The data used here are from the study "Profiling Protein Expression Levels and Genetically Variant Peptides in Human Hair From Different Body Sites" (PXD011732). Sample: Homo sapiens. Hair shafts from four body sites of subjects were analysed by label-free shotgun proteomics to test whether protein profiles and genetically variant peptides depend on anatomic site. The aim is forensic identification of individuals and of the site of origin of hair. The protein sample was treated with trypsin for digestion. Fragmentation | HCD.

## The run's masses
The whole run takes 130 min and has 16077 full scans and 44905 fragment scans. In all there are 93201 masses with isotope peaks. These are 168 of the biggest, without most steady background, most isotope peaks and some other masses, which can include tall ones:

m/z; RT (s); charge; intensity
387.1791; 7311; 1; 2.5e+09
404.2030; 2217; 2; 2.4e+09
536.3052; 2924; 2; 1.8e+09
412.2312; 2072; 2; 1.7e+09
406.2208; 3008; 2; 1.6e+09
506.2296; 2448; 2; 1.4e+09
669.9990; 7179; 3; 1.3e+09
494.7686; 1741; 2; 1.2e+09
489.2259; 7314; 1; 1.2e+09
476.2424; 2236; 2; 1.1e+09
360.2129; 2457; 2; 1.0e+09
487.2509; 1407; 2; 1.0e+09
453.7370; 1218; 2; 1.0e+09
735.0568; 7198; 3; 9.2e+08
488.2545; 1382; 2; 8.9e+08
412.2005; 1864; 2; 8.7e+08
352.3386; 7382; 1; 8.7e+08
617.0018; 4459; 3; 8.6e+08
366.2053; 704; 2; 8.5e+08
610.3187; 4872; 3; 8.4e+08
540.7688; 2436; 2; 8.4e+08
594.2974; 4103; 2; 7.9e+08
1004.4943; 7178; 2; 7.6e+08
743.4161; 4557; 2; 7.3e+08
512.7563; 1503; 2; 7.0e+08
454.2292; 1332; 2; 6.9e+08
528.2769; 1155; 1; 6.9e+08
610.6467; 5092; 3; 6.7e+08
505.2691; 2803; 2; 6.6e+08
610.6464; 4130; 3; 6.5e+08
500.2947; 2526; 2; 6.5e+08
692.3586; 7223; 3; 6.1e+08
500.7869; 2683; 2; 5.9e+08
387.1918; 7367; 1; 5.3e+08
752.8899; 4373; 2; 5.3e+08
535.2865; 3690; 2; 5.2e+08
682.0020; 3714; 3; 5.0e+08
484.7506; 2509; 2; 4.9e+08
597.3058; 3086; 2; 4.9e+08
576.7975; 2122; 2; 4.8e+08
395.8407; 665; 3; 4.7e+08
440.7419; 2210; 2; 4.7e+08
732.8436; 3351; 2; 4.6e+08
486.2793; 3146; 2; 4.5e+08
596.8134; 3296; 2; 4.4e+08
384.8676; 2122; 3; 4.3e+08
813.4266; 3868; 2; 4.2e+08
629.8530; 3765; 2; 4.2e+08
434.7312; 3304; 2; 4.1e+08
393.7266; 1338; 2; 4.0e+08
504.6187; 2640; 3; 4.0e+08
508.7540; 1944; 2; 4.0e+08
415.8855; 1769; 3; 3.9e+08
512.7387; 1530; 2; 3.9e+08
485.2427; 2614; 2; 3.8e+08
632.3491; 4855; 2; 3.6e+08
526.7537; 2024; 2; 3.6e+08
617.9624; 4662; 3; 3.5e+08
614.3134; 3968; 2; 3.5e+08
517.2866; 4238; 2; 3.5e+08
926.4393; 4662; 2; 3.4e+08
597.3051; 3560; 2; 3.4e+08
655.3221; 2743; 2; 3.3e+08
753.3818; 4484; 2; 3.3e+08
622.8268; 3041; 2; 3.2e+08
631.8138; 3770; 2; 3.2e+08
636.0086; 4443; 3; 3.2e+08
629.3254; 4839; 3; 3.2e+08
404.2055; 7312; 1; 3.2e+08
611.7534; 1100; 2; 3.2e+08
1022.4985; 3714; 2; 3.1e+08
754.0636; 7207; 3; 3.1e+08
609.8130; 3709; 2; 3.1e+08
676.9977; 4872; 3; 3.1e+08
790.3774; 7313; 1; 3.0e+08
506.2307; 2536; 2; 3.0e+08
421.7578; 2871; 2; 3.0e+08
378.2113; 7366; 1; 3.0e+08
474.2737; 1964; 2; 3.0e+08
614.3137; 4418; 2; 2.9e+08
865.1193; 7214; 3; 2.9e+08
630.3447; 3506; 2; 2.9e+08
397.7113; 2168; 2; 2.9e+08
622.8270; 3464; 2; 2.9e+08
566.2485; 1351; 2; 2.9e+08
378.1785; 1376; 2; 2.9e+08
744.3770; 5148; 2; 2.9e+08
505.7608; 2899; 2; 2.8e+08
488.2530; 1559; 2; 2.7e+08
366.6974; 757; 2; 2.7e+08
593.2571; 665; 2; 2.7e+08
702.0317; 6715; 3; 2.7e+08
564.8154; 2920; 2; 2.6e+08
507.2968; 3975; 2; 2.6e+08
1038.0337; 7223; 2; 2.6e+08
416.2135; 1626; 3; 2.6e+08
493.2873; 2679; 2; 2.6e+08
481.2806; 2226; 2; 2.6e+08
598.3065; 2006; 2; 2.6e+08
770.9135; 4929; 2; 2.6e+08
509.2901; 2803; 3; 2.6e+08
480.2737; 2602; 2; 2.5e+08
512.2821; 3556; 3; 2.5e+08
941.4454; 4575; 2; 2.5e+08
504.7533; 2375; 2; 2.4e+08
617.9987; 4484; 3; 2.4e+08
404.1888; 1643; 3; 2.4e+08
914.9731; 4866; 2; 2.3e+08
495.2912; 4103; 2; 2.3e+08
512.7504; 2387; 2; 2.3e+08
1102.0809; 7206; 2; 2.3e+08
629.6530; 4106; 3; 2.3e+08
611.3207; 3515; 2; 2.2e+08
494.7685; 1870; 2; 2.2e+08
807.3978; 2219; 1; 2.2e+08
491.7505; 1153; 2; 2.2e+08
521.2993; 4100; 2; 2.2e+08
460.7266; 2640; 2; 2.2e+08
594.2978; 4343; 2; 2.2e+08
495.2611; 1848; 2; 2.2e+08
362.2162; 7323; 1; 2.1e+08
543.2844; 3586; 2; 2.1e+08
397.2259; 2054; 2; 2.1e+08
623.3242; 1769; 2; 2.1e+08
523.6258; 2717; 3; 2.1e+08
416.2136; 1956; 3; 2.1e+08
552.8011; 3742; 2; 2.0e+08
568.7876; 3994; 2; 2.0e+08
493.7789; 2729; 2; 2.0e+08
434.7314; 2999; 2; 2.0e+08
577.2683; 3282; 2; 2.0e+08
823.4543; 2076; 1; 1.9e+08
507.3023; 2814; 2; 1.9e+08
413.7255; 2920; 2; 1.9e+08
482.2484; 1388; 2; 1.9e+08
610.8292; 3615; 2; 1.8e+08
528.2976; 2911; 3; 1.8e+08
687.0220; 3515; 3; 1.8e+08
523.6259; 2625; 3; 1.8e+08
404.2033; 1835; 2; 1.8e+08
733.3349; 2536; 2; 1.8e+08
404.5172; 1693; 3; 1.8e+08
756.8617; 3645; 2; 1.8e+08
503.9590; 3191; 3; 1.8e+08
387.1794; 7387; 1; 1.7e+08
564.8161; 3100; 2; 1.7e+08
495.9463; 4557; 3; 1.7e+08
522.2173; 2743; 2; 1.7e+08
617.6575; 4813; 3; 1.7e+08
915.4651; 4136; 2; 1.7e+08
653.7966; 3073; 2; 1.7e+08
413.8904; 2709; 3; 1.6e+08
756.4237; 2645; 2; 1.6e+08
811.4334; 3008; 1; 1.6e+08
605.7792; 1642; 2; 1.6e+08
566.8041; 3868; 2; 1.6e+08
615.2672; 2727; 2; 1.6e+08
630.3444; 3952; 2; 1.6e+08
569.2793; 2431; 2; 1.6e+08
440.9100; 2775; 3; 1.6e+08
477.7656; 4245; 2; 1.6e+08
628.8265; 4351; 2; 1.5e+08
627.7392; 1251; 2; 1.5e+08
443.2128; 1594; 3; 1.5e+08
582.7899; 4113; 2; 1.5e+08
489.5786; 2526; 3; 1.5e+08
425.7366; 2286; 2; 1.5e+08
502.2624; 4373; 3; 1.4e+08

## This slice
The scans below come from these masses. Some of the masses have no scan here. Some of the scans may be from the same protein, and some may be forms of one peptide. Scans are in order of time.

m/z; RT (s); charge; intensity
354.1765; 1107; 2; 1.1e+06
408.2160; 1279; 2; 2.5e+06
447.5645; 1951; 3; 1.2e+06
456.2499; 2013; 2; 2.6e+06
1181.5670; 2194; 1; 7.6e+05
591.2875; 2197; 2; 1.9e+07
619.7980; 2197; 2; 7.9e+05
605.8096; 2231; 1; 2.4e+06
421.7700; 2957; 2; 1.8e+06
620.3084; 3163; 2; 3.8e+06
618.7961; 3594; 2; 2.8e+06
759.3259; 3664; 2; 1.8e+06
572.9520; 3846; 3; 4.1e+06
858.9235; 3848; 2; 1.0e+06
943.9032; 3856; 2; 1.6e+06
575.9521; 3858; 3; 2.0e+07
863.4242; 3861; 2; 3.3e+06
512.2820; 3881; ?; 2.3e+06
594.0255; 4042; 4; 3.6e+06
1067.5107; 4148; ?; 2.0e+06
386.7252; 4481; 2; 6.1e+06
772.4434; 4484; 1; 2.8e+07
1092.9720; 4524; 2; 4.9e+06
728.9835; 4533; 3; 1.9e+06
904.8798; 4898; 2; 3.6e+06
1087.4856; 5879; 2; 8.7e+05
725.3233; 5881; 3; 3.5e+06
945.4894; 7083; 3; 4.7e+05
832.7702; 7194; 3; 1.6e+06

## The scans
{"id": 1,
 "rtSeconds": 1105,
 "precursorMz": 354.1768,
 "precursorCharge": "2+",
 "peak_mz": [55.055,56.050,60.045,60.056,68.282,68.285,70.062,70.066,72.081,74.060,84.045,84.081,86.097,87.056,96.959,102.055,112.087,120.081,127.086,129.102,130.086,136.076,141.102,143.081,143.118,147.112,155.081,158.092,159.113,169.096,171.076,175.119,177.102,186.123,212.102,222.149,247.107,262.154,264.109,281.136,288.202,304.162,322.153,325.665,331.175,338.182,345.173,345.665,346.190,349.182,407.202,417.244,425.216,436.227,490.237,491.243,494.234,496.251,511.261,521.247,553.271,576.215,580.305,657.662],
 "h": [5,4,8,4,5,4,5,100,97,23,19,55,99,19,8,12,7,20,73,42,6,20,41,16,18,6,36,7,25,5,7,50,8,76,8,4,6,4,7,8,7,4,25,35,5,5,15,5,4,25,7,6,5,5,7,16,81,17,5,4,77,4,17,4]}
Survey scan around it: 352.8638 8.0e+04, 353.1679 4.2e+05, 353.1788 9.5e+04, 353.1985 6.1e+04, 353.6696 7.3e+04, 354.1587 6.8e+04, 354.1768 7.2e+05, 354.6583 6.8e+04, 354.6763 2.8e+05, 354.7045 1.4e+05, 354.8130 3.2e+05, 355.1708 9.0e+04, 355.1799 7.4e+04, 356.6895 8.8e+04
Possible sequences:
  GPGFSSR: firm
From: Keratin, type II cytoskeletal 80 (KRT80, Q6KB66) (or a close relative)
Ion assignments:
175.119 y1
349.182 y3
496.251 y4
553.271 y5
325.665 y6^2+
155.081 b2
212.102 b3
158.092 y1-NH3
331.175 y3-H2O
127.086 a2
345.173 precursor-H2O^2+
345.665 precursor-NH3^2+
60.045 imm(S)
70.066 imm(P)
112.087 imm(R-NH3)
120.081 imm(F)

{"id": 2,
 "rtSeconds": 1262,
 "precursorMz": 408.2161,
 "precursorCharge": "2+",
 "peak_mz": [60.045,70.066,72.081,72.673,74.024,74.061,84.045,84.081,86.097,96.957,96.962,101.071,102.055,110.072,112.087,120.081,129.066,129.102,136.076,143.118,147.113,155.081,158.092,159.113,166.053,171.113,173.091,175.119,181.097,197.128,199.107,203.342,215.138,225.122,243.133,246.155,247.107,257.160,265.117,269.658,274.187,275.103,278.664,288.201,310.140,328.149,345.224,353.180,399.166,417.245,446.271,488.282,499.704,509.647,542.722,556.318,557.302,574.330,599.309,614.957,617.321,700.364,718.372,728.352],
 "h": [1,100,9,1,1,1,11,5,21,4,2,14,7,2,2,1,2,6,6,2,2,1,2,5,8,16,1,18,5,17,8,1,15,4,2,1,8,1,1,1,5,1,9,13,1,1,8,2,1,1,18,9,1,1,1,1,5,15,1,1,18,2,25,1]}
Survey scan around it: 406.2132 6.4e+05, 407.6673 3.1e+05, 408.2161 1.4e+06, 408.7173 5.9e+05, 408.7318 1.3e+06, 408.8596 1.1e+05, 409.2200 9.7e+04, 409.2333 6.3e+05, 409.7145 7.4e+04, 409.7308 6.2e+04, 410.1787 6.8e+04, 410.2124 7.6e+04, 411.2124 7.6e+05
Possible sequences:
  PTEAELR: firm
From: Calmodulin-like protein 3 (CALML3, P27482)
Ion assignments:
175.119 y1
288.201 y2
417.245 y3
488.282 y4
617.321 y5
718.372 y6
199.107 b2
328.149 b3
158.092 y1-NH3
599.309 y5-H2O
700.364 y6-H2O
181.097 b2-H2O
310.140 b3-H2O
171.113 a2
215.138 internal EL-CO
225.122 internal EL-H2O
243.133 internal EL
70.066 imm(P)
74.061 imm(T)
84.045 imm(E-H2O)
86.097 imm(L/I)
102.055 imm(E)
112.087 imm(R-NH3)

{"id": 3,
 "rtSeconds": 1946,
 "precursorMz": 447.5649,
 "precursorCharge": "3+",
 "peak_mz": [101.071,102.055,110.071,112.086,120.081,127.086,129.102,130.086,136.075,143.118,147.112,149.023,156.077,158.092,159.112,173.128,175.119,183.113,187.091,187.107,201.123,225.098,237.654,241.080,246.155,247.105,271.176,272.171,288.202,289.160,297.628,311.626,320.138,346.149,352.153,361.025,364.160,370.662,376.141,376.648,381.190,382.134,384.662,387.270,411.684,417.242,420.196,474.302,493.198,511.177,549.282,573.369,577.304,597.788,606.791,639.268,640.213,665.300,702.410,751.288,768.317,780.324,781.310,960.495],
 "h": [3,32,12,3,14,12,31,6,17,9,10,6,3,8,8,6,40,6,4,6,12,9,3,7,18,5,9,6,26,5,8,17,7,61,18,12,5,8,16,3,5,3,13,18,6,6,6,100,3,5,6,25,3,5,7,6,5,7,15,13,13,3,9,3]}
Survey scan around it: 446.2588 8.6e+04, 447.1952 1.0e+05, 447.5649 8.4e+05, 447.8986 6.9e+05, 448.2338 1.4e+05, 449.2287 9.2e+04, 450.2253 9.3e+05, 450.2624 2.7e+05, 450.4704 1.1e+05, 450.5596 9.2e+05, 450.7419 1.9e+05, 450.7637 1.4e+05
Possible sequences:
  KN(deam)HEEEVSVLR: firm
From: Keratin, type I cuticular Ha6 (KRT36, O76013) (or a close relative)
Ion assignments:
175.119 y1
288.202 y2
387.270 y3
474.302 y4
237.654 y4^2+
573.369 y5
702.410 y6
960.495 y8
549.282 y9^2+
606.791 y10^2+
381.190 b3
639.268 b5
320.138 b5^2+
768.317 b6
384.662 b6^2+
158.092 y1-NH3
271.176 y2-NH3
597.788 y10-H2O^2+
364.160 b3-NH3
493.198 b4-NH3
247.105 b4-NH3^2+
311.626 b5-NH3^2+
751.288 b6-NH3
376.141 b6-NH3^2+
159.112 internal VS-CO
187.107 internal VS
382.134 internal N(deam)HE
511.177 internal N(deam)HEE
102.055 imm(E)
110.071 imm(H)
112.086 imm(R-NH3)

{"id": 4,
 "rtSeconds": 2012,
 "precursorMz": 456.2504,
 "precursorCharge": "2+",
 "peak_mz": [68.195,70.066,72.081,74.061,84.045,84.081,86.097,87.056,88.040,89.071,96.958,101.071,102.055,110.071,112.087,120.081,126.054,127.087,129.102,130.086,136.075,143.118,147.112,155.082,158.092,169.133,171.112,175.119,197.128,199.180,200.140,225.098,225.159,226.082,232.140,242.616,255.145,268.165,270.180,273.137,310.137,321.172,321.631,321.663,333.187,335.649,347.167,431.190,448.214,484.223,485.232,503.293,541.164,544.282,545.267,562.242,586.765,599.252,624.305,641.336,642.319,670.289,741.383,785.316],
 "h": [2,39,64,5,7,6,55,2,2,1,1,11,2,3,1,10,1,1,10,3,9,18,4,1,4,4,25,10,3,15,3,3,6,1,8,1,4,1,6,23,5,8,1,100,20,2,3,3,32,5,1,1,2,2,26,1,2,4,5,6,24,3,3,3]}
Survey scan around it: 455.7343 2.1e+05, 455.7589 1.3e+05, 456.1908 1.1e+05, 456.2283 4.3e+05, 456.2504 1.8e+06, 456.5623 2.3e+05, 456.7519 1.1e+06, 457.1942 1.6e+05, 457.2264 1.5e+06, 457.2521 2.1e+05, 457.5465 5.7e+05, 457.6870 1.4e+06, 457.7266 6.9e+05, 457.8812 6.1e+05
Possible sequences:
  GLVPPN(deam)ASR: firm
From: Galectin-7 (LGALS7, P47929)
Ion assignments:
175.119 y1
333.187 y3
448.214 y4
545.267 y5
273.137 y5^2+
642.319 y6
321.663 y6^2+
741.383 y7
171.112 b2
270.180 b3
158.092 y1-NH3
431.190 y4-NH3
624.305 y6-H2O
143.118 a2
169.133 internal VP-CO
197.128 internal VP
310.137 internal PPN(deam)
70.066 imm(P)
72.081 imm(V)
86.097 imm(L/I)
112.087 imm(R-NH3)

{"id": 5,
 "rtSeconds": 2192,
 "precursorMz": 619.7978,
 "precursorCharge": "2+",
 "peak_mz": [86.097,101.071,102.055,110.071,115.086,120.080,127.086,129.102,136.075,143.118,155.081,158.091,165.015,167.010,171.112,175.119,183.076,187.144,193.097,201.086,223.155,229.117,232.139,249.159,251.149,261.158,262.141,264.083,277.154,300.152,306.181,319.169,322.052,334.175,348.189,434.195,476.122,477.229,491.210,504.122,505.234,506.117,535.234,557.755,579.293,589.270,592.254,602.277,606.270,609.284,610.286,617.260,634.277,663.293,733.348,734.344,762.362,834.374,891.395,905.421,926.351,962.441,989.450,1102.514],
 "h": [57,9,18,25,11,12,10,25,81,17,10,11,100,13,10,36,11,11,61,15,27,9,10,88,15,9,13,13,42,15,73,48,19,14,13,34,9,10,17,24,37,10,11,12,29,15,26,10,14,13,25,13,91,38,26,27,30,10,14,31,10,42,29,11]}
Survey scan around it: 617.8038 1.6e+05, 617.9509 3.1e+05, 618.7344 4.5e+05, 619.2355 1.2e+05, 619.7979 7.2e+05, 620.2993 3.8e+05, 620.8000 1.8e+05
Possible sequences:
  YLAEVATGD(cam)DK: fair
From: 14-3-3 protein sigma (SFN, P31947), if the peptide is right
Ion assignments:
262.141 y2
434.195 y3
491.210 y4
592.254 y5
663.293 y6
762.362 y7
891.395 y8
962.441 y9
277.154 b2
348.189 b3
477.229 b4
129.102 y1-H2O
249.159 a2
300.152 internal AEV
86.097 imm(L/I)
102.055 imm(E)
136.075 imm(Y)

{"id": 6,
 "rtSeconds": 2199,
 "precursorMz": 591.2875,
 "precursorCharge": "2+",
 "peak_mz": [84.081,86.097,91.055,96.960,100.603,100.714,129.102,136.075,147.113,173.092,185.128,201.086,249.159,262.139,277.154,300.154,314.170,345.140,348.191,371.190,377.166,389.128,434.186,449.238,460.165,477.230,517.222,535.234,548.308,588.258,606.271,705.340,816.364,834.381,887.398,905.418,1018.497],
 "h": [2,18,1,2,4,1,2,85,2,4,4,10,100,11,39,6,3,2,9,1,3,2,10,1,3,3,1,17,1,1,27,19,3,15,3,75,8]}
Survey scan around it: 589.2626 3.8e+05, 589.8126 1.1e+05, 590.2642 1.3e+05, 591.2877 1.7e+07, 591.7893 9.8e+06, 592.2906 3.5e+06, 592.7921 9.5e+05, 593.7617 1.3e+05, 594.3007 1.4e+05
Possible sequences:
  YLAEVATGDDK: firm
From: 14-3-3 protein sigma (SFN, P31947)
Ion assignments:
147.113 y1
262.139 y2
377.166 y3
434.186 y4
535.234 y5
606.271 y6
705.340 y7
834.381 y8
905.418 y9
1018.497 y10
277.154 b2
348.191 b3
477.230 b4
129.102 y1-H2O
517.222 y5-H2O
588.258 y6-H2O
816.364 y8-H2O
249.159 a2
449.238 a4
173.092 internal AT
185.128 internal LA
201.086 internal AE
300.154 internal AEV
314.170 internal LAE
345.140 internal ATGD
371.190 internal AEVA
389.128 internal TGDD
84.081 imm(K-NH3)
86.097 imm(L/I)
136.075 imm(Y)

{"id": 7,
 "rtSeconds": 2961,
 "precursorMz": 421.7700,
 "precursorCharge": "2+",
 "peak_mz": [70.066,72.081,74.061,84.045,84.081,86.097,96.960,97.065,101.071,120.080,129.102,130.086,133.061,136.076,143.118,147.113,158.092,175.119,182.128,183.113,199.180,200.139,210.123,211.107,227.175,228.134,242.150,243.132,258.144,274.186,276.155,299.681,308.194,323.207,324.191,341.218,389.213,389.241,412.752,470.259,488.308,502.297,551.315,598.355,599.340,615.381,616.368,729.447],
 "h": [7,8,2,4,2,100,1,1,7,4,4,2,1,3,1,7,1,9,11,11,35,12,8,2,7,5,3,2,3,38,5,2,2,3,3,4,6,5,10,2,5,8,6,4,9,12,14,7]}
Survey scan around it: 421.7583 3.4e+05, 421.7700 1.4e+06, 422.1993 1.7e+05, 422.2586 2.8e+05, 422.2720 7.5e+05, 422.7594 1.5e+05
Possible sequences:
  LLQVLEK: firm
From: Keratin, type II cytoskeletal 80 (KRT80, Q6KB66) (or a close relative)
Ion assignments:
147.113 y1
276.155 y2
389.241 y3
488.308 y4
616.368 y5
729.447 y6
227.175 b2
129.102 y1-H2O
130.086 y1-NH3
258.144 y2-H2O
598.355 y5-H2O
599.340 y5-NH3
299.681 y5-H2O^2+
199.180 a2
200.139 internal QV-CO
228.134 internal QV
242.150 internal LQ
243.132 internal LE
341.218 internal LQV
470.259 internal QVLE
72.081 imm(V)
84.045 imm(E-H2O)
84.081 imm(K-NH3)
86.097 imm(L/I)
101.071 imm(Q)

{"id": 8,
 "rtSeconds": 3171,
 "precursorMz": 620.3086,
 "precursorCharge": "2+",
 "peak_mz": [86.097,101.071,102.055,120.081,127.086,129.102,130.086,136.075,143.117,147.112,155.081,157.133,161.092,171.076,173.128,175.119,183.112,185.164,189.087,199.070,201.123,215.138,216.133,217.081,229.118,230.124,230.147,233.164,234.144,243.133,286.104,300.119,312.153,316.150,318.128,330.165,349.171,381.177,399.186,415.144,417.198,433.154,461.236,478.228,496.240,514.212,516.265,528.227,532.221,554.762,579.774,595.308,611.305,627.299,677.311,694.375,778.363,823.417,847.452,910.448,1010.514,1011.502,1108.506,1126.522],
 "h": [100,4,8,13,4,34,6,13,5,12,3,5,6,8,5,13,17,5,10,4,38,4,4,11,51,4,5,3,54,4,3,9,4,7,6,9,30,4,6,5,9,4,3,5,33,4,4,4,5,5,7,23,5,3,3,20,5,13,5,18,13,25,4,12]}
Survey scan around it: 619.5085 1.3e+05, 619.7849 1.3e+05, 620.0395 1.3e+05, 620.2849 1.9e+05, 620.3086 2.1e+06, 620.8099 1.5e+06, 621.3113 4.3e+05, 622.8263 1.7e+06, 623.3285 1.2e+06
Possible sequences:
  LDTSEVVFN(deam)SK: firm
From: Galectin-7 (LGALS7, P47929)
Ion assignments:
147.112 y1
234.144 y2
349.171 y3
496.240 y4
595.308 y5
694.375 y6
823.417 y7
910.448 y8
1011.502 y9
1126.522 y10
229.118 b2
330.165 b3
417.198 b4
129.102 y1-H2O
130.086 y1-NH3
216.133 y2-H2O
478.228 y4-H2O
1108.506 y10-H2O
554.762 y10-H2O^2+
312.153 b3-H2O
399.186 b4-H2O
528.227 b5-H2O
627.299 b6-H2O
201.123 a2
611.305 precursor-H2O^2+
161.092 internal TS-CO
171.076 internal TS-H2O
189.087 internal TS
199.070 internal DT-H2O
217.081 internal DT
300.119 internal TSE-H2O
316.150 internal SEV
318.128 internal TSE
433.154 internal DTSE
461.236 internal VVFN(deam)
86.097 imm(L/I)
102.055 imm(E)
120.081 imm(F)

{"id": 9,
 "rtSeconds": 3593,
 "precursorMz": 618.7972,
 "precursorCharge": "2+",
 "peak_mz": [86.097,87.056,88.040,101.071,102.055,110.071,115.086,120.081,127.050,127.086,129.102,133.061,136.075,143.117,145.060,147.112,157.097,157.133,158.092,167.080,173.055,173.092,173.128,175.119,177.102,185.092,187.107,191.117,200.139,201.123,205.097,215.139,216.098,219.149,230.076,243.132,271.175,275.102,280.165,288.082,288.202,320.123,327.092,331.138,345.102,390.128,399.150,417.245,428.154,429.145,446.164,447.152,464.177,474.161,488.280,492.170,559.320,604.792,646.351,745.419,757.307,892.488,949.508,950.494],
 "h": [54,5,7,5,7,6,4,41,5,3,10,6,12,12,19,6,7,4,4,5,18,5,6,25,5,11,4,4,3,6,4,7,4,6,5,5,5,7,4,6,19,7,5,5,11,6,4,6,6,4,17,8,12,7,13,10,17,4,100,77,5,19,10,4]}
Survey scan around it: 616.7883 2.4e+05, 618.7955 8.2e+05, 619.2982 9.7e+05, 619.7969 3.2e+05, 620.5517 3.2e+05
Possible sequences:
  DGN(deam)GFVSAAELR: firm
From: Calmodulin-like protein 3 (CALML3, P27482)
Ion assignments:
175.119 y1
288.202 y2
417.245 y3
488.280 y4
559.320 y5
646.351 y6
745.419 y7
892.488 y8
949.508 y9
173.055 b2
288.082 b3
345.102 b4
492.170 b5
158.092 y1-NH3
271.175 y2-NH3
327.092 b4-H2O
474.161 b5-H2O
88.040 a1
145.060 a2
464.177 a5
177.102 internal GF-CO
187.107 internal VS
205.097 internal GF
215.139 internal EL-CO
230.076 internal GN(deam)G
243.132 internal EL
320.123 internal N(deam)GF
86.097 imm(L/I)
102.055 imm(E)
120.081 imm(F)

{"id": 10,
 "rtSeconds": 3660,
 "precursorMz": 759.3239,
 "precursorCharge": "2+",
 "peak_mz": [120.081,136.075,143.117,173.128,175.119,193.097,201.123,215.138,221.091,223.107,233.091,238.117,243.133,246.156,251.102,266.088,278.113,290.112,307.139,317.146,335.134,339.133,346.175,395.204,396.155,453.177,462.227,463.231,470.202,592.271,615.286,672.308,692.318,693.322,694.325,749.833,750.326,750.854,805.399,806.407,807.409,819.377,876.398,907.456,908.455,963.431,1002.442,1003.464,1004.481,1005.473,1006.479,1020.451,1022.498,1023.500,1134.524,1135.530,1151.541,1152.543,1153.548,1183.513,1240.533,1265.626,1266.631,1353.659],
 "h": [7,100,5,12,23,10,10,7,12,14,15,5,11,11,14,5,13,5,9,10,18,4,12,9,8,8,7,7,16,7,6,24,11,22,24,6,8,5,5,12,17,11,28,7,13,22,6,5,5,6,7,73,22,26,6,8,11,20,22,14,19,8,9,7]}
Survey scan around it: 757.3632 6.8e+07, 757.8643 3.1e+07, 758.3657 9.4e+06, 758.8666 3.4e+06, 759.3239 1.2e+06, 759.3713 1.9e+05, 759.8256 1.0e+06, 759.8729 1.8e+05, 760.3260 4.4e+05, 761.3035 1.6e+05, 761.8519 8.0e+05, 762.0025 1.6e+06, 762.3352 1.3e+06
Possible sequences:
  GGYGYGSGFGGYGYR: firm
From: Keratin-associated protein 19-5 (KRTAP19-5, Q3LI72) (or a close relative)
Ion assignments:
175.119 y1
395.204 y3
615.286 y5
672.308 y6
819.377 y7
876.398 y8
963.431 y9
1020.451 y10
1183.513 y11
1240.533 y12
278.113 b3
335.134 b4
1002.442 y10-H2O
307.139 a4
750.326 precursor-H2O^2+
193.097 internal GY-CO
221.091 internal GY
120.081 imm(F)
136.075 imm(Y)

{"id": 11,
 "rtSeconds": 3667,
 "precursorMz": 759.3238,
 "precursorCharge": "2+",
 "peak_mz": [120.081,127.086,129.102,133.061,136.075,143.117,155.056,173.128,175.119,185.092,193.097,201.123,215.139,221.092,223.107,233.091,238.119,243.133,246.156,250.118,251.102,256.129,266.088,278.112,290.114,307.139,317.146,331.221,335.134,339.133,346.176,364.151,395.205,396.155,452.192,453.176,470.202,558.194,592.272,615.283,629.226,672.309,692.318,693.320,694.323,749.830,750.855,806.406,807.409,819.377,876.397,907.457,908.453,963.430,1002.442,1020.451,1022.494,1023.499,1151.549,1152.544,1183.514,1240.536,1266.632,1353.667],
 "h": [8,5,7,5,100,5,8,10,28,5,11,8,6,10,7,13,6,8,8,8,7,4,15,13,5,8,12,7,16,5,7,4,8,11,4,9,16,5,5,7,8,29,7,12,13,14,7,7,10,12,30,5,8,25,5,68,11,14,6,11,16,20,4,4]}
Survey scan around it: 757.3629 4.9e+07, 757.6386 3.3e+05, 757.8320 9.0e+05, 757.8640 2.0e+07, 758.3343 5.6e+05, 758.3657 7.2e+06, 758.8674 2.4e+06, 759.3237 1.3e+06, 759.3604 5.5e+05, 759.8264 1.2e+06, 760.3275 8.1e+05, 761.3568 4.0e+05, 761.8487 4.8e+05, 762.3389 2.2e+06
Same precursor as scan 10 and at about the same time. Shared peaks include that scan's y5, y6, y7, y8, y9, y10, y11 and y12.
Possible sequences:
  GGYGYGSGFGGYGYR: firm
From: Keratin-associated protein 19-5 (KRTAP19-5, Q3LI72) (or a close relative)
Ion assignments:
175.119 y1
395.205 y3
615.283 y5
672.309 y6
819.377 y7
876.397 y8
963.430 y9
1020.451 y10
1183.514 y11
1240.536 y12
278.112 b3
335.134 b4
1002.442 y10-H2O
250.118 a3
307.139 a4
193.097 internal GY-CO
221.092 internal GY
120.081 imm(F)
136.075 imm(Y)

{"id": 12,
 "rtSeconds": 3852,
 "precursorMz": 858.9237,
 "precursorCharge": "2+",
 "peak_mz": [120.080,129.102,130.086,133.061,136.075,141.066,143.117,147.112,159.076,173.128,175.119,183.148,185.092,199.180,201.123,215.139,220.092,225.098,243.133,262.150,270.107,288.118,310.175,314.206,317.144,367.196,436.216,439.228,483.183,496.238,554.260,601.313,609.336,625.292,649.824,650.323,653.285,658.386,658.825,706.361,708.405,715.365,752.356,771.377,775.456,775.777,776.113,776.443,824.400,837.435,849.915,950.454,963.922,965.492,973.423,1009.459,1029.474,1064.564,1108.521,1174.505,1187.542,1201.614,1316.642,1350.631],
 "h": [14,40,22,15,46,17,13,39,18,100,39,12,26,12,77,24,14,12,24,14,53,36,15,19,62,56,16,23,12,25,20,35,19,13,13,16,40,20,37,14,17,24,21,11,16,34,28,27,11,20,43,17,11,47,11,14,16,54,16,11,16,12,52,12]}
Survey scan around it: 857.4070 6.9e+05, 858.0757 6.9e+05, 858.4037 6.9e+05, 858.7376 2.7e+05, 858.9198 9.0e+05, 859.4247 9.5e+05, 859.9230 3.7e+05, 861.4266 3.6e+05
Possible sequences:
  ASELDHVQEVLEGYK: firm
Ion assignments:
147.112 y1
310.175 y2
367.196 y3
496.238 y4
837.435 y7
965.492 y8
1064.564 y9
1201.614 y10
601.313 y10^2+
1316.642 y11
658.825 y11^2+
715.365 y12^2+
159.076 b2
288.118 b3
653.285 b6
752.356 b7
1009.459 b9
1108.521 b10
129.102 y1-H2O
130.086 y1-NH3
649.824 y11-H2O^2+
706.361 y12-H2O^2+
771.377 y13-NH3^2+
141.066 b2-H2O
270.107 b3-H2O
625.292 a6
849.915 precursor-H2O^2+
215.139 internal EL-CO
243.133 internal EL
136.075 imm(Y)
650.323 y11-H2O^2+ iso1

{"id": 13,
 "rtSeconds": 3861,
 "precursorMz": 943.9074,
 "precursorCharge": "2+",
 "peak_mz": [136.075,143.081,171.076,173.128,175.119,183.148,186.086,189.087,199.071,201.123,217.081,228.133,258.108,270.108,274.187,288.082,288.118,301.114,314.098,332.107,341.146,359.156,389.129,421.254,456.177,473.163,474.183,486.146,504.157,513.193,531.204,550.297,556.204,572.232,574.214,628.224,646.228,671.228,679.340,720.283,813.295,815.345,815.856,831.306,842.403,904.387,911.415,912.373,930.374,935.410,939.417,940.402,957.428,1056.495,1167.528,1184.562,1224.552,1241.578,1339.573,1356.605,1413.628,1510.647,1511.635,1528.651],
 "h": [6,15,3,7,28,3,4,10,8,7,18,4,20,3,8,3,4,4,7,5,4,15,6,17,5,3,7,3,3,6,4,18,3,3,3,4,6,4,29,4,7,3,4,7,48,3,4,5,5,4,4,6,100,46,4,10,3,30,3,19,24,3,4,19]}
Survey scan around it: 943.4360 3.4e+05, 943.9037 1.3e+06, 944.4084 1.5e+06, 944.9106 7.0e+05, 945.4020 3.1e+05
Possible sequences:
  AADTDGDGQVN(deam)YEEFVR: firm
From: Calmodulin-like protein 3 (CALML3, P27482)
Ion assignments:
175.119 y1
274.187 y2
421.254 y3
550.297 y4
679.340 y5
842.403 y6
957.428 y7
1056.495 y8
1184.562 y9
1241.578 y10
1356.605 y11
1413.628 y12
1528.651 y13
143.081 b2
258.108 b3
359.156 b4
474.183 b5
531.204 b6
646.228 b7
831.306 b9
930.374 b10
939.417 y7-H2O
940.402 y7-NH3
1167.528 y9-NH3
1224.552 y10-NH3
1339.573 y11-NH3
1510.647 y13-H2O
1511.635 y13-NH3
341.146 b4-H2O
513.193 b6-H2O
628.224 b7-H2O
813.295 b9-H2O
912.373 b10-H2O
186.086 internal GQ
189.087 internal DT-CO
199.071 internal DT-H2O
217.081 internal DT
228.133 internal QV
270.108 internal ADT-H2O
288.082 internal DGD
288.118 internal ADT
301.114 internal DGQ
314.098 internal DTD-H2O
332.107 internal DTD
389.129 internal DTDG
136.075 imm(Y)

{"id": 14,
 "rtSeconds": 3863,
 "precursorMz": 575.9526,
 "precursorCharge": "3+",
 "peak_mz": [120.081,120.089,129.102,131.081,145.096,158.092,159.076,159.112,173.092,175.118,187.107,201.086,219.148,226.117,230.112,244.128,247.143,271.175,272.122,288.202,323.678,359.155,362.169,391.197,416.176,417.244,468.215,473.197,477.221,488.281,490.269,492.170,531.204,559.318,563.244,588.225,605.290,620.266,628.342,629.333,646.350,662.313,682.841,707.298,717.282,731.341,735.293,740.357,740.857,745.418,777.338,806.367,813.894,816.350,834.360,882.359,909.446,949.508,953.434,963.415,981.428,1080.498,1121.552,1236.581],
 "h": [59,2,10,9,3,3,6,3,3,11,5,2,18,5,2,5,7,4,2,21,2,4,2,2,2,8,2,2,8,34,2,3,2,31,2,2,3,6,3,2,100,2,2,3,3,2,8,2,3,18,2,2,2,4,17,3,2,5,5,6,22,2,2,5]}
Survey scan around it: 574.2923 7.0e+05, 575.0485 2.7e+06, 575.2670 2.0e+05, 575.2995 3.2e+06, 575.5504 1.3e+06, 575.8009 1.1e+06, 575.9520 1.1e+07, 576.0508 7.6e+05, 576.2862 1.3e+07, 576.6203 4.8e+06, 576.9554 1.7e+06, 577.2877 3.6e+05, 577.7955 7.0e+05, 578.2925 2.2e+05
Against scan 9, the neutral mass is about 489.26 Da heavier. The peaks in common include scan 9's y1, y2, y3, y4, y5, y6, y7 and y9. Shifted by that mass: scan 9's b2 to 662.313 (b6 here), b3 to 777.338 (b7 here), b4 to 834.360 (b8 here), b5 to 981.428 (b9 here).
Possible sequences:
  VFDKDGN(deam)GFVSAAELR: firm
From: Calmodulin-like protein 3 (CALML3, P27482)
Ion assignments:
175.118 y1
288.202 y2
417.244 y3
488.281 y4
559.318 y5
646.350 y6
323.678 y6^2+
745.418 y7
949.508 y9
1121.552 y11
1236.581 y12
682.841 y13^2+
740.357 y14^2+
813.894 y15^2+
247.143 b2
362.169 b3
490.269 b4
605.290 b5
662.313 b6
777.338 b7
834.360 b8
981.428 b9
1080.498 b10
158.092 y1-NH3
271.175 y2-NH3
628.342 y6-H2O
816.350 b8-H2O
963.415 b9-H2O
219.148 a2
806.367 a8
953.434 a9
131.081 internal SA-CO
159.076 internal SA
159.112 internal VS-CO
173.092 internal AE-CO
187.107 internal VS
201.086 internal AE
230.112 internal SAA
244.128 internal DK
272.122 internal AAE
359.155 internal DKD
391.197 internal FDK
416.176 internal DKDG
120.081 imm(F)
740.857 y14^2+ iso1

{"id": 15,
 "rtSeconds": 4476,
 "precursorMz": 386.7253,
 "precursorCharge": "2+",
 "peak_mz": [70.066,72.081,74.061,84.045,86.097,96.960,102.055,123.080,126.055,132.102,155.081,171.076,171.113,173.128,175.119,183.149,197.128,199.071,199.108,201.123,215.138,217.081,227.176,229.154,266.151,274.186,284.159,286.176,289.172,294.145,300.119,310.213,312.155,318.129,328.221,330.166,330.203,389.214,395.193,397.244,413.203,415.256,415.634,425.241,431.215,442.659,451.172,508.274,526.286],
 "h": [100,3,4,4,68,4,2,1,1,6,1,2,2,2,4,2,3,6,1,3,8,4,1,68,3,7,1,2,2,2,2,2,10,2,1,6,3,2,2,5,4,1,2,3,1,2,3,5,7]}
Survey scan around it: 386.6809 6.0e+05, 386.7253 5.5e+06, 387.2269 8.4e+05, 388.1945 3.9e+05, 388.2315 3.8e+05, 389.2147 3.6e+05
Possible sequences:
  TLETVPL: good
From: Heterogeneous nuclear ribonucleoproteins A2/B1 (HNRNPA2B1, P22626) (or a close relative)
Ion assignments:
132.102 y1
229.154 y2
328.221 y3
215.138 b2
310.213 y3-H2O
197.128 b2-H2O
526.286 b5-H2O
74.061 a1
173.128 internal TV-CO
201.123 internal TV
312.155 internal ETV-H2O
330.166 internal ETV
70.066 imm(P)
72.081 imm(V)
84.045 imm(E-H2O)
86.097 imm(L/I)
102.055 imm(E)

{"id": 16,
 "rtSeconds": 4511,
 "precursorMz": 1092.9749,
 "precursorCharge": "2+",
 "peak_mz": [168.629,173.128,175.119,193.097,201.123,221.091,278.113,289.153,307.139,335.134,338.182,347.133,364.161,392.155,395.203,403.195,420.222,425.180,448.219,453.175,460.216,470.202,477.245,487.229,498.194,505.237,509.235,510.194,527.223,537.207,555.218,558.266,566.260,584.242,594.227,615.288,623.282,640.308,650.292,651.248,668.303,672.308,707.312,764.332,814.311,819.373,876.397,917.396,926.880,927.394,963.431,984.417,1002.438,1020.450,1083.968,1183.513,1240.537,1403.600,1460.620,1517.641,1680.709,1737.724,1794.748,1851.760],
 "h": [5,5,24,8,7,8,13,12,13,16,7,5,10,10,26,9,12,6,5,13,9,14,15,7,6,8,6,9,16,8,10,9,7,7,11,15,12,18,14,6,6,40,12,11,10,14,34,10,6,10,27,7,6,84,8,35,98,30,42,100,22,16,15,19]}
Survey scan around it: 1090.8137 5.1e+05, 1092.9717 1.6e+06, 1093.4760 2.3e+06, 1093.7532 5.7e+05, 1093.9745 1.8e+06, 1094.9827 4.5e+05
Relative to scan 10, this peptide measures about 667.30 Da heavier. Shared peaks include scan 10's y5, y6, y7, y8, y9, y10, y11 and y12. Moved by the same mass: scan 10's b4 to 1002.438 (b11 here).
Possible sequences:
  LGYGGGYGGYGYGSGFGGYGYR: firm
From: Keratin-associated protein 19-5 (KRTAP19-5, Q3LI72) (or a close relative)
Ion assignments:
175.119 y1
338.182 y2
395.203 y3
558.266 y4
615.288 y5
672.308 y6
819.373 y7
876.397 y8
963.431 y9
1020.450 y10
1183.513 y11
1240.537 y12
1403.600 y13
1460.620 y14
1517.641 y15
1680.709 y16
1737.724 y17
1794.748 y18
1851.760 y19
448.219 b5
505.237 b6
668.303 b7
1002.438 b11
487.229 b6-H2O
650.292 b7-H2O
707.312 b8-H2O
764.332 b9-H2O
927.394 b10-H2O
984.417 b11-H2O
420.222 a5
477.245 a6
640.308 a7
1083.968 precursor-H2O^2+
193.097 internal GY-CO
221.091 internal GY
278.113 internal GYG
335.134 internal GYGG
425.180 internal FGGY

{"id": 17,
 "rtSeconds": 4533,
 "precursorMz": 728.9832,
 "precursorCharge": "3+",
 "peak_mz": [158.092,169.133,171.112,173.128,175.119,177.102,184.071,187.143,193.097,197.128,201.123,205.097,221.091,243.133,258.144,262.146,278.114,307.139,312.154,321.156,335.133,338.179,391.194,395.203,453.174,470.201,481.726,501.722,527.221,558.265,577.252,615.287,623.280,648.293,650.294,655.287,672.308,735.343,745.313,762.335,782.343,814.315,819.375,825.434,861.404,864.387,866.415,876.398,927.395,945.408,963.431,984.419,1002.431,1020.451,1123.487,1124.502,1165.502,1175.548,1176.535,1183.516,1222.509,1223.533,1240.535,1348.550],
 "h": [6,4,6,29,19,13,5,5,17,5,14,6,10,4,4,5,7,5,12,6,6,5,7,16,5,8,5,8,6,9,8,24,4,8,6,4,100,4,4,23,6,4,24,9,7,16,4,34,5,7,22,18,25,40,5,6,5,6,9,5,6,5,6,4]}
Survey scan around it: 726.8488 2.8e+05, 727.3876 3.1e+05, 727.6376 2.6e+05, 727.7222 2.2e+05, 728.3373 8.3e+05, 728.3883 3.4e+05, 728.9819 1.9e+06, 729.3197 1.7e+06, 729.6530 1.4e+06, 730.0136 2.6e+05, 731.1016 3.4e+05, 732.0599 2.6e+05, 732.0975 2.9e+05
The same neutral mass as scan 16, at another charge and at about the same time. Recurring here: scan 16's y5, y6, y7, y8, y9, y10, y11 and y12.
Possible sequences:
  LGYGGGYGGYGYGSGFGGYGYR: firm
From: Keratin-associated protein 19-5 (KRTAP19-5, Q3LI72) (or a close relative)
Ion assignments:
175.119 y1
338.179 y2
395.203 y3
558.265 y4
615.287 y5
672.308 y6
819.375 y7
876.398 y8
963.431 y9
1020.451 y10
1183.516 y11
1240.535 y12
171.112 b2
391.194 b4
782.343 b9
945.408 b10
1002.431 b11
1165.502 b12
1222.509 b13
158.092 y1-NH3
321.156 y2-NH3
655.287 y6-NH3
501.722 y10-H2O^2+
650.294 b7-H2O
927.395 b10-H2O
984.419 b11-H2O
1348.550 b15-H2O
177.102 internal GF-CO
193.097 internal GY-CO
205.097 internal GF
221.091 internal GY
278.114 internal GYG
335.133 internal GYGG

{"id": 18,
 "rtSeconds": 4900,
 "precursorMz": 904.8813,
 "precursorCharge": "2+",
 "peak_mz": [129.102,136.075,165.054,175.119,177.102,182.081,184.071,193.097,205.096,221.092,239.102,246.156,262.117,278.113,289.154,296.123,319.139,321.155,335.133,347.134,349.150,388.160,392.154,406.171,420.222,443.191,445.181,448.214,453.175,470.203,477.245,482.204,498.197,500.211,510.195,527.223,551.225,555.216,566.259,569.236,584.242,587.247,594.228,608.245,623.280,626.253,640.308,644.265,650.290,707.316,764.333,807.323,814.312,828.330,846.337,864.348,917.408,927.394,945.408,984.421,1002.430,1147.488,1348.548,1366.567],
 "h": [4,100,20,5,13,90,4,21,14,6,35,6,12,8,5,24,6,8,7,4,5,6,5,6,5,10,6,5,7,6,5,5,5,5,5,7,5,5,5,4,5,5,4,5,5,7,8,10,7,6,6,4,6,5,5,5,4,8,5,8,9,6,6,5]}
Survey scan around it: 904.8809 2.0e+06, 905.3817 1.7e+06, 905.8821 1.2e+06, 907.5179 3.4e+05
Against scan 17, the neutral mass is about 376.18 Da lighter. Recurring here: scan 17's b10 and b11. Moved by the same mass: that scan's y4 to 182.081 (y1 here), y5 to 239.102 (y2 here), y6 to 296.123 (y3 here), y7 to 443.191 (y4 here), y8 to 500.211 (y5 here).
Possible sequences:
  LGYGGGYGGYGYGSGFGGY: firm
From: Keratin-associated protein 19-5 (KRTAP19-5, Q3LI72) (or a close relative)
Ion assignments:
182.081 y1
239.102 y2
296.123 y3
443.191 y4
500.211 y5
587.247 y6
644.265 y7
807.323 y8
864.348 y9
448.214 b5
945.408 b10
1002.430 b11
1366.567 b15
221.092 y2-H2O
278.113 y3-H2O
569.236 y6-H2O
626.253 y7-H2O
846.337 y9-H2O
650.290 b7-H2O
707.316 b8-H2O
764.333 b9-H2O
927.394 b10-H2O
984.421 b11-H2O
1147.488 b12-H2O
1348.548 b15-H2O
420.222 a5
917.408 a10
177.102 internal GF-CO
205.096 internal GF
262.117 internal GFG
319.139 internal GFGG
335.133 internal GYGG
349.150 internal GSGF
136.075 imm(Y)

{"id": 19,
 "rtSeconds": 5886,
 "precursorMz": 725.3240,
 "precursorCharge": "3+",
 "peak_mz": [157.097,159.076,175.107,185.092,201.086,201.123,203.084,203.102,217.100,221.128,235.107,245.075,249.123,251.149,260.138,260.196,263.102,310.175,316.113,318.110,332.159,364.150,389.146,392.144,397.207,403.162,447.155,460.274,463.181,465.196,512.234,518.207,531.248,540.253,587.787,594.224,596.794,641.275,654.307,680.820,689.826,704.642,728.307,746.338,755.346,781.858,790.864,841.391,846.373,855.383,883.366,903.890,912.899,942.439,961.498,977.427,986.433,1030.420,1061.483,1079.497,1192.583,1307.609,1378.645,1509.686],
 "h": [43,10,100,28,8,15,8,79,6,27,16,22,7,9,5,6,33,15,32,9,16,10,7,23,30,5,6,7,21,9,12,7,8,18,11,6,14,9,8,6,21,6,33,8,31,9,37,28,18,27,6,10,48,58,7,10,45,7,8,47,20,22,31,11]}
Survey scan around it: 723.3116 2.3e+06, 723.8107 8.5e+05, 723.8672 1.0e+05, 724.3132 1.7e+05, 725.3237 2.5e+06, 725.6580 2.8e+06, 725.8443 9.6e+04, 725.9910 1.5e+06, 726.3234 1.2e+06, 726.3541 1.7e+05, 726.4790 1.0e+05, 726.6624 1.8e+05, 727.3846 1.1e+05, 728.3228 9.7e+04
Possible sequences:
  TTFDEAMADLHTLSEDSYK: firm
From: 14-3-3 protein sigma (SFN, P31947)
Ion assignments:
310.175 y2
397.207 y3
512.234 y4
641.275 y5
728.307 y6
841.391 y7
942.439 y8
1079.497 y9
540.253 y9^2+
1192.583 y10
596.794 y10^2+
1307.609 y11
654.307 y11^2+
1378.645 y12
689.826 y12^2+
1509.686 y13
755.346 y13^2+
790.864 y14^2+
855.383 y15^2+
912.899 y16^2+
986.433 y17^2+
203.102 b2
465.196 b4
1061.483 y9-H2O
531.248 y9-H2O^2+
587.787 y10-H2O^2+
680.820 y12-H2O^2+
746.338 y13-H2O^2+
781.858 y14-H2O^2+
846.373 y15-H2O^2+
903.890 y16-H2O^2+
977.427 y17-H2O^2+
185.092 b2-H2O
332.159 b3-H2O
175.107 a2
201.086 internal EA
201.123 internal LS
203.084 internal AM
221.128 internal TF-CO
235.107 internal FD-CO
245.075 internal DE
249.123 internal TF
251.149 internal LH
263.102 internal FD
316.113 internal DEA
318.110 internal MAD
364.150 internal TFD
389.146 internal AMAD
392.144 internal FDE
403.162 internal EAMA
447.155 internal DEAM
463.181 internal FDEA

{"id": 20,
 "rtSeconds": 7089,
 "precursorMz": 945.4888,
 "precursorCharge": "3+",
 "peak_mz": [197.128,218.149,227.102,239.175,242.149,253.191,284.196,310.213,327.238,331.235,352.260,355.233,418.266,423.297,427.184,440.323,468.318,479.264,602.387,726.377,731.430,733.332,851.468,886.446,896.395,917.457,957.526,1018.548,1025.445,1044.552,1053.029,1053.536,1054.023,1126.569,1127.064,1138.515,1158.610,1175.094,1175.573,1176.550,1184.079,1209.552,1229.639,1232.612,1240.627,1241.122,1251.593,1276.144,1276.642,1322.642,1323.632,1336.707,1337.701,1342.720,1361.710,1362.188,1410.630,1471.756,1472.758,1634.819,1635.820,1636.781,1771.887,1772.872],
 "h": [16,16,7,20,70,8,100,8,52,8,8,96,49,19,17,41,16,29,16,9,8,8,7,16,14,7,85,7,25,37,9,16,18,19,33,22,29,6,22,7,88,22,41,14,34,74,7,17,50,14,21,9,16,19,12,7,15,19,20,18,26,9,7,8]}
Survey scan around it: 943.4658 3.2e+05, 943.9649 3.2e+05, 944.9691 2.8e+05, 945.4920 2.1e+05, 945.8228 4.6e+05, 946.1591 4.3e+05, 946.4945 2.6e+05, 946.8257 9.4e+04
Possible sequences:
  LGLALN(deam)FSVFHYEIANSPEEAISLAK: good
From: 14-3-3 protein sigma (SFN, P31947)
Ion assignments:
218.149 y2
331.235 y3
418.266 y4
602.387 y6
731.430 y7
957.526 y9
479.264 y9^2+
1044.552 y10
1158.610 y11
1229.639 y12
1342.720 y13
1471.756 y14
1634.819 y15
1771.887 y16
886.446 y16^2+
1053.029 y19^2+
1126.569 y20^2+
1184.079 y21^2+
1240.627 y22^2+
1276.144 y23^2+
284.196 b3
355.233 b4
468.318 b5
1175.573 y21-NH3^2+
327.238 a4
440.323 a5
227.102 internal PE
242.149 internal GLA
427.184 internal PEEA
1053.536 y19^2+ iso1
1127.064 y20^2+ iso1
1241.122 y22^2+ iso1
1276.642 y23^2+ iso1
1472.758 y14 iso1
1635.820 y15 iso1

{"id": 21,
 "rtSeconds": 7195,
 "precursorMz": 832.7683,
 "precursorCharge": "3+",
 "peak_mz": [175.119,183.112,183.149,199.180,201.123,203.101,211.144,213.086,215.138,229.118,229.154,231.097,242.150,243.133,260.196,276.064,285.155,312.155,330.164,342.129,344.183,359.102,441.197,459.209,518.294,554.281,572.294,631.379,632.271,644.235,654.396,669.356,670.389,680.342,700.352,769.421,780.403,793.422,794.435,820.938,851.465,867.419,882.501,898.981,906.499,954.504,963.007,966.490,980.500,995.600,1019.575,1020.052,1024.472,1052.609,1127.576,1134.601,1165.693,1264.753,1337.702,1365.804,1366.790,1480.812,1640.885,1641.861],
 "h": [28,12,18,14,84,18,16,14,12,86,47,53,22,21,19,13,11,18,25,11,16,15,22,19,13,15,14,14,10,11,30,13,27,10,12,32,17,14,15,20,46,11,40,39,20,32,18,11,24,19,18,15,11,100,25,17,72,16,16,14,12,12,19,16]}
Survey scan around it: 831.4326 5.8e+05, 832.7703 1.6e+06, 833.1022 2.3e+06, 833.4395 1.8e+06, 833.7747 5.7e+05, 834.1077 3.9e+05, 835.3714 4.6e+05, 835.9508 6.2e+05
Possible sequences:
  VETELQGVC(cam)DTVLGLLDSH(cam)LIK: fair
From: 14-3-3 protein sigma (SFN, P31947), if the peptide is right
Ion assignments:
260.196 y2
654.396 y5
769.421 y6
882.501 y7
995.600 y8
1052.609 y9
1165.693 y10
1264.753 y11
1365.804 y12
1480.812 y13
1640.885 y14
820.938 y14^2+
898.981 y16^2+
963.007 y17^2+
1134.601 y20^2+
229.118 b2
330.164 b3
459.209 b4
572.294 b5
700.352 b6
518.294 y9-NH3^2+
954.504 y17-NH3^2+
312.155 b3-H2O
441.197 b4-H2O
554.281 b5-H2O
201.123 a2
203.101 internal ET-CO
213.086 internal ET-H2O
215.138 internal EL-CO
231.097 internal ET
242.150 internal LQ
243.133 internal EL
276.064 internal C(cam)D
285.155 internal QGV
344.183 internal TEL

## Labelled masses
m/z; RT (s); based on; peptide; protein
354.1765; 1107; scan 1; GPGFSSR; KRT80 (or a close relative)
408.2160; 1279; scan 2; PTEAELR; CALML3
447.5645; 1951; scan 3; KN(deam)HEEEVSVLR; KRT36 (or a close relative)
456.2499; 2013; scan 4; GLVPPN(deam)ASR; LGALS7
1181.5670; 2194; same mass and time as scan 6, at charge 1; YLAEVATGDDK; SFN
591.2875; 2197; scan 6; YLAEVATGDDK; SFN
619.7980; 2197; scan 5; YLAEVATGD(cam)DK (uncertain); SFN, if the peptide is right
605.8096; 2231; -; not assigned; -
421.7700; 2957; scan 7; LLQVLEK; KRT80 (or a close relative)
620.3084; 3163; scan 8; LDTSEVVFN(deam)SK; LGALS7
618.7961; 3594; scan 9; DGN(deam)GFVSAAELR; CALML3
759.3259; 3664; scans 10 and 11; GGYGYGSGFGGYGYR; KRTAP19-5 (or a close relative)
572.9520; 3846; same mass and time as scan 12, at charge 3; ASELDHVQEVLEGYK; -
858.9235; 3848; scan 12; ASELDHVQEVLEGYK; -
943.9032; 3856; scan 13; AADTDGDGQVN(deam)YEEFVR; CALML3
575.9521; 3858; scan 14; VFDKDGN(deam)GFVSAAELR; CALML3
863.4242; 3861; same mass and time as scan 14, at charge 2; VFDKDGN(deam)GFVSAAELR; CALML3
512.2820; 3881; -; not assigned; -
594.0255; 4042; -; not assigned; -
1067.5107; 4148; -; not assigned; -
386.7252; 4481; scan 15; TLETVPL; HNRNPA2B1 (or a close relative)
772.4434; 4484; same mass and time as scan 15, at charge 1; TLETVPL; HNRNPA2B1 (or a close relative)
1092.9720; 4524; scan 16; LGYGGGYGGYGYGSGFGGYGYR; KRTAP19-5 (or a close relative)
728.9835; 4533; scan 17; LGYGGGYGGYGYGSGFGGYGYR; KRTAP19-5 (or a close relative)
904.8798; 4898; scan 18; LGYGGGYGGYGYGSGFGGY; KRTAP19-5 (or a close relative)
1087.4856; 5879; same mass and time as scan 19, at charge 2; TTFDEAMADLHTLSEDSYK; SFN
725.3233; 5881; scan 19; TTFDEAMADLHTLSEDSYK; SFN
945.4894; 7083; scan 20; LGLALN(deam)FSVFHYEIANSPEEAISLAK; SFN
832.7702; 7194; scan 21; VETELQGVC(cam)DTVLGLLDSH(cam)LIK (uncertain); SFN, if the peptide is right

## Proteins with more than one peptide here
- Scans 1 and 7: 2 peptides of Keratin, type II cytoskeletal 80 (KRT80, Q6KB66). These scans cover residues 38-44 and 157-163 of its 452 residues.
- Scans 2, 9, 13 and 14: 4 peptides of Calmodulin-like protein 3 (CALML3, P27482). These scans cover residues 44-50, 92-107 and 128-144 of its 149 residues.
- Scans 4 and 8: 2 peptides of Galectin-7 (LGALS7, P47929). These scans cover residues 24-32 and 55-65 of its 136 residues.
- Scans 6, 19 and 20: 3 peptides of 14-3-3 protein sigma (SFN, P31947). These scans cover residues 130-140 and 170-214 of its 248 residues. Scans 5 and 21 may belong here too.
- Scans 10, 11, 16, 17 and 18: 3 peptides of Keratin-associated protein 19-5 (KRTAP19-5, Q3LI72). These scans cover residues 35-56 of its 72 residues.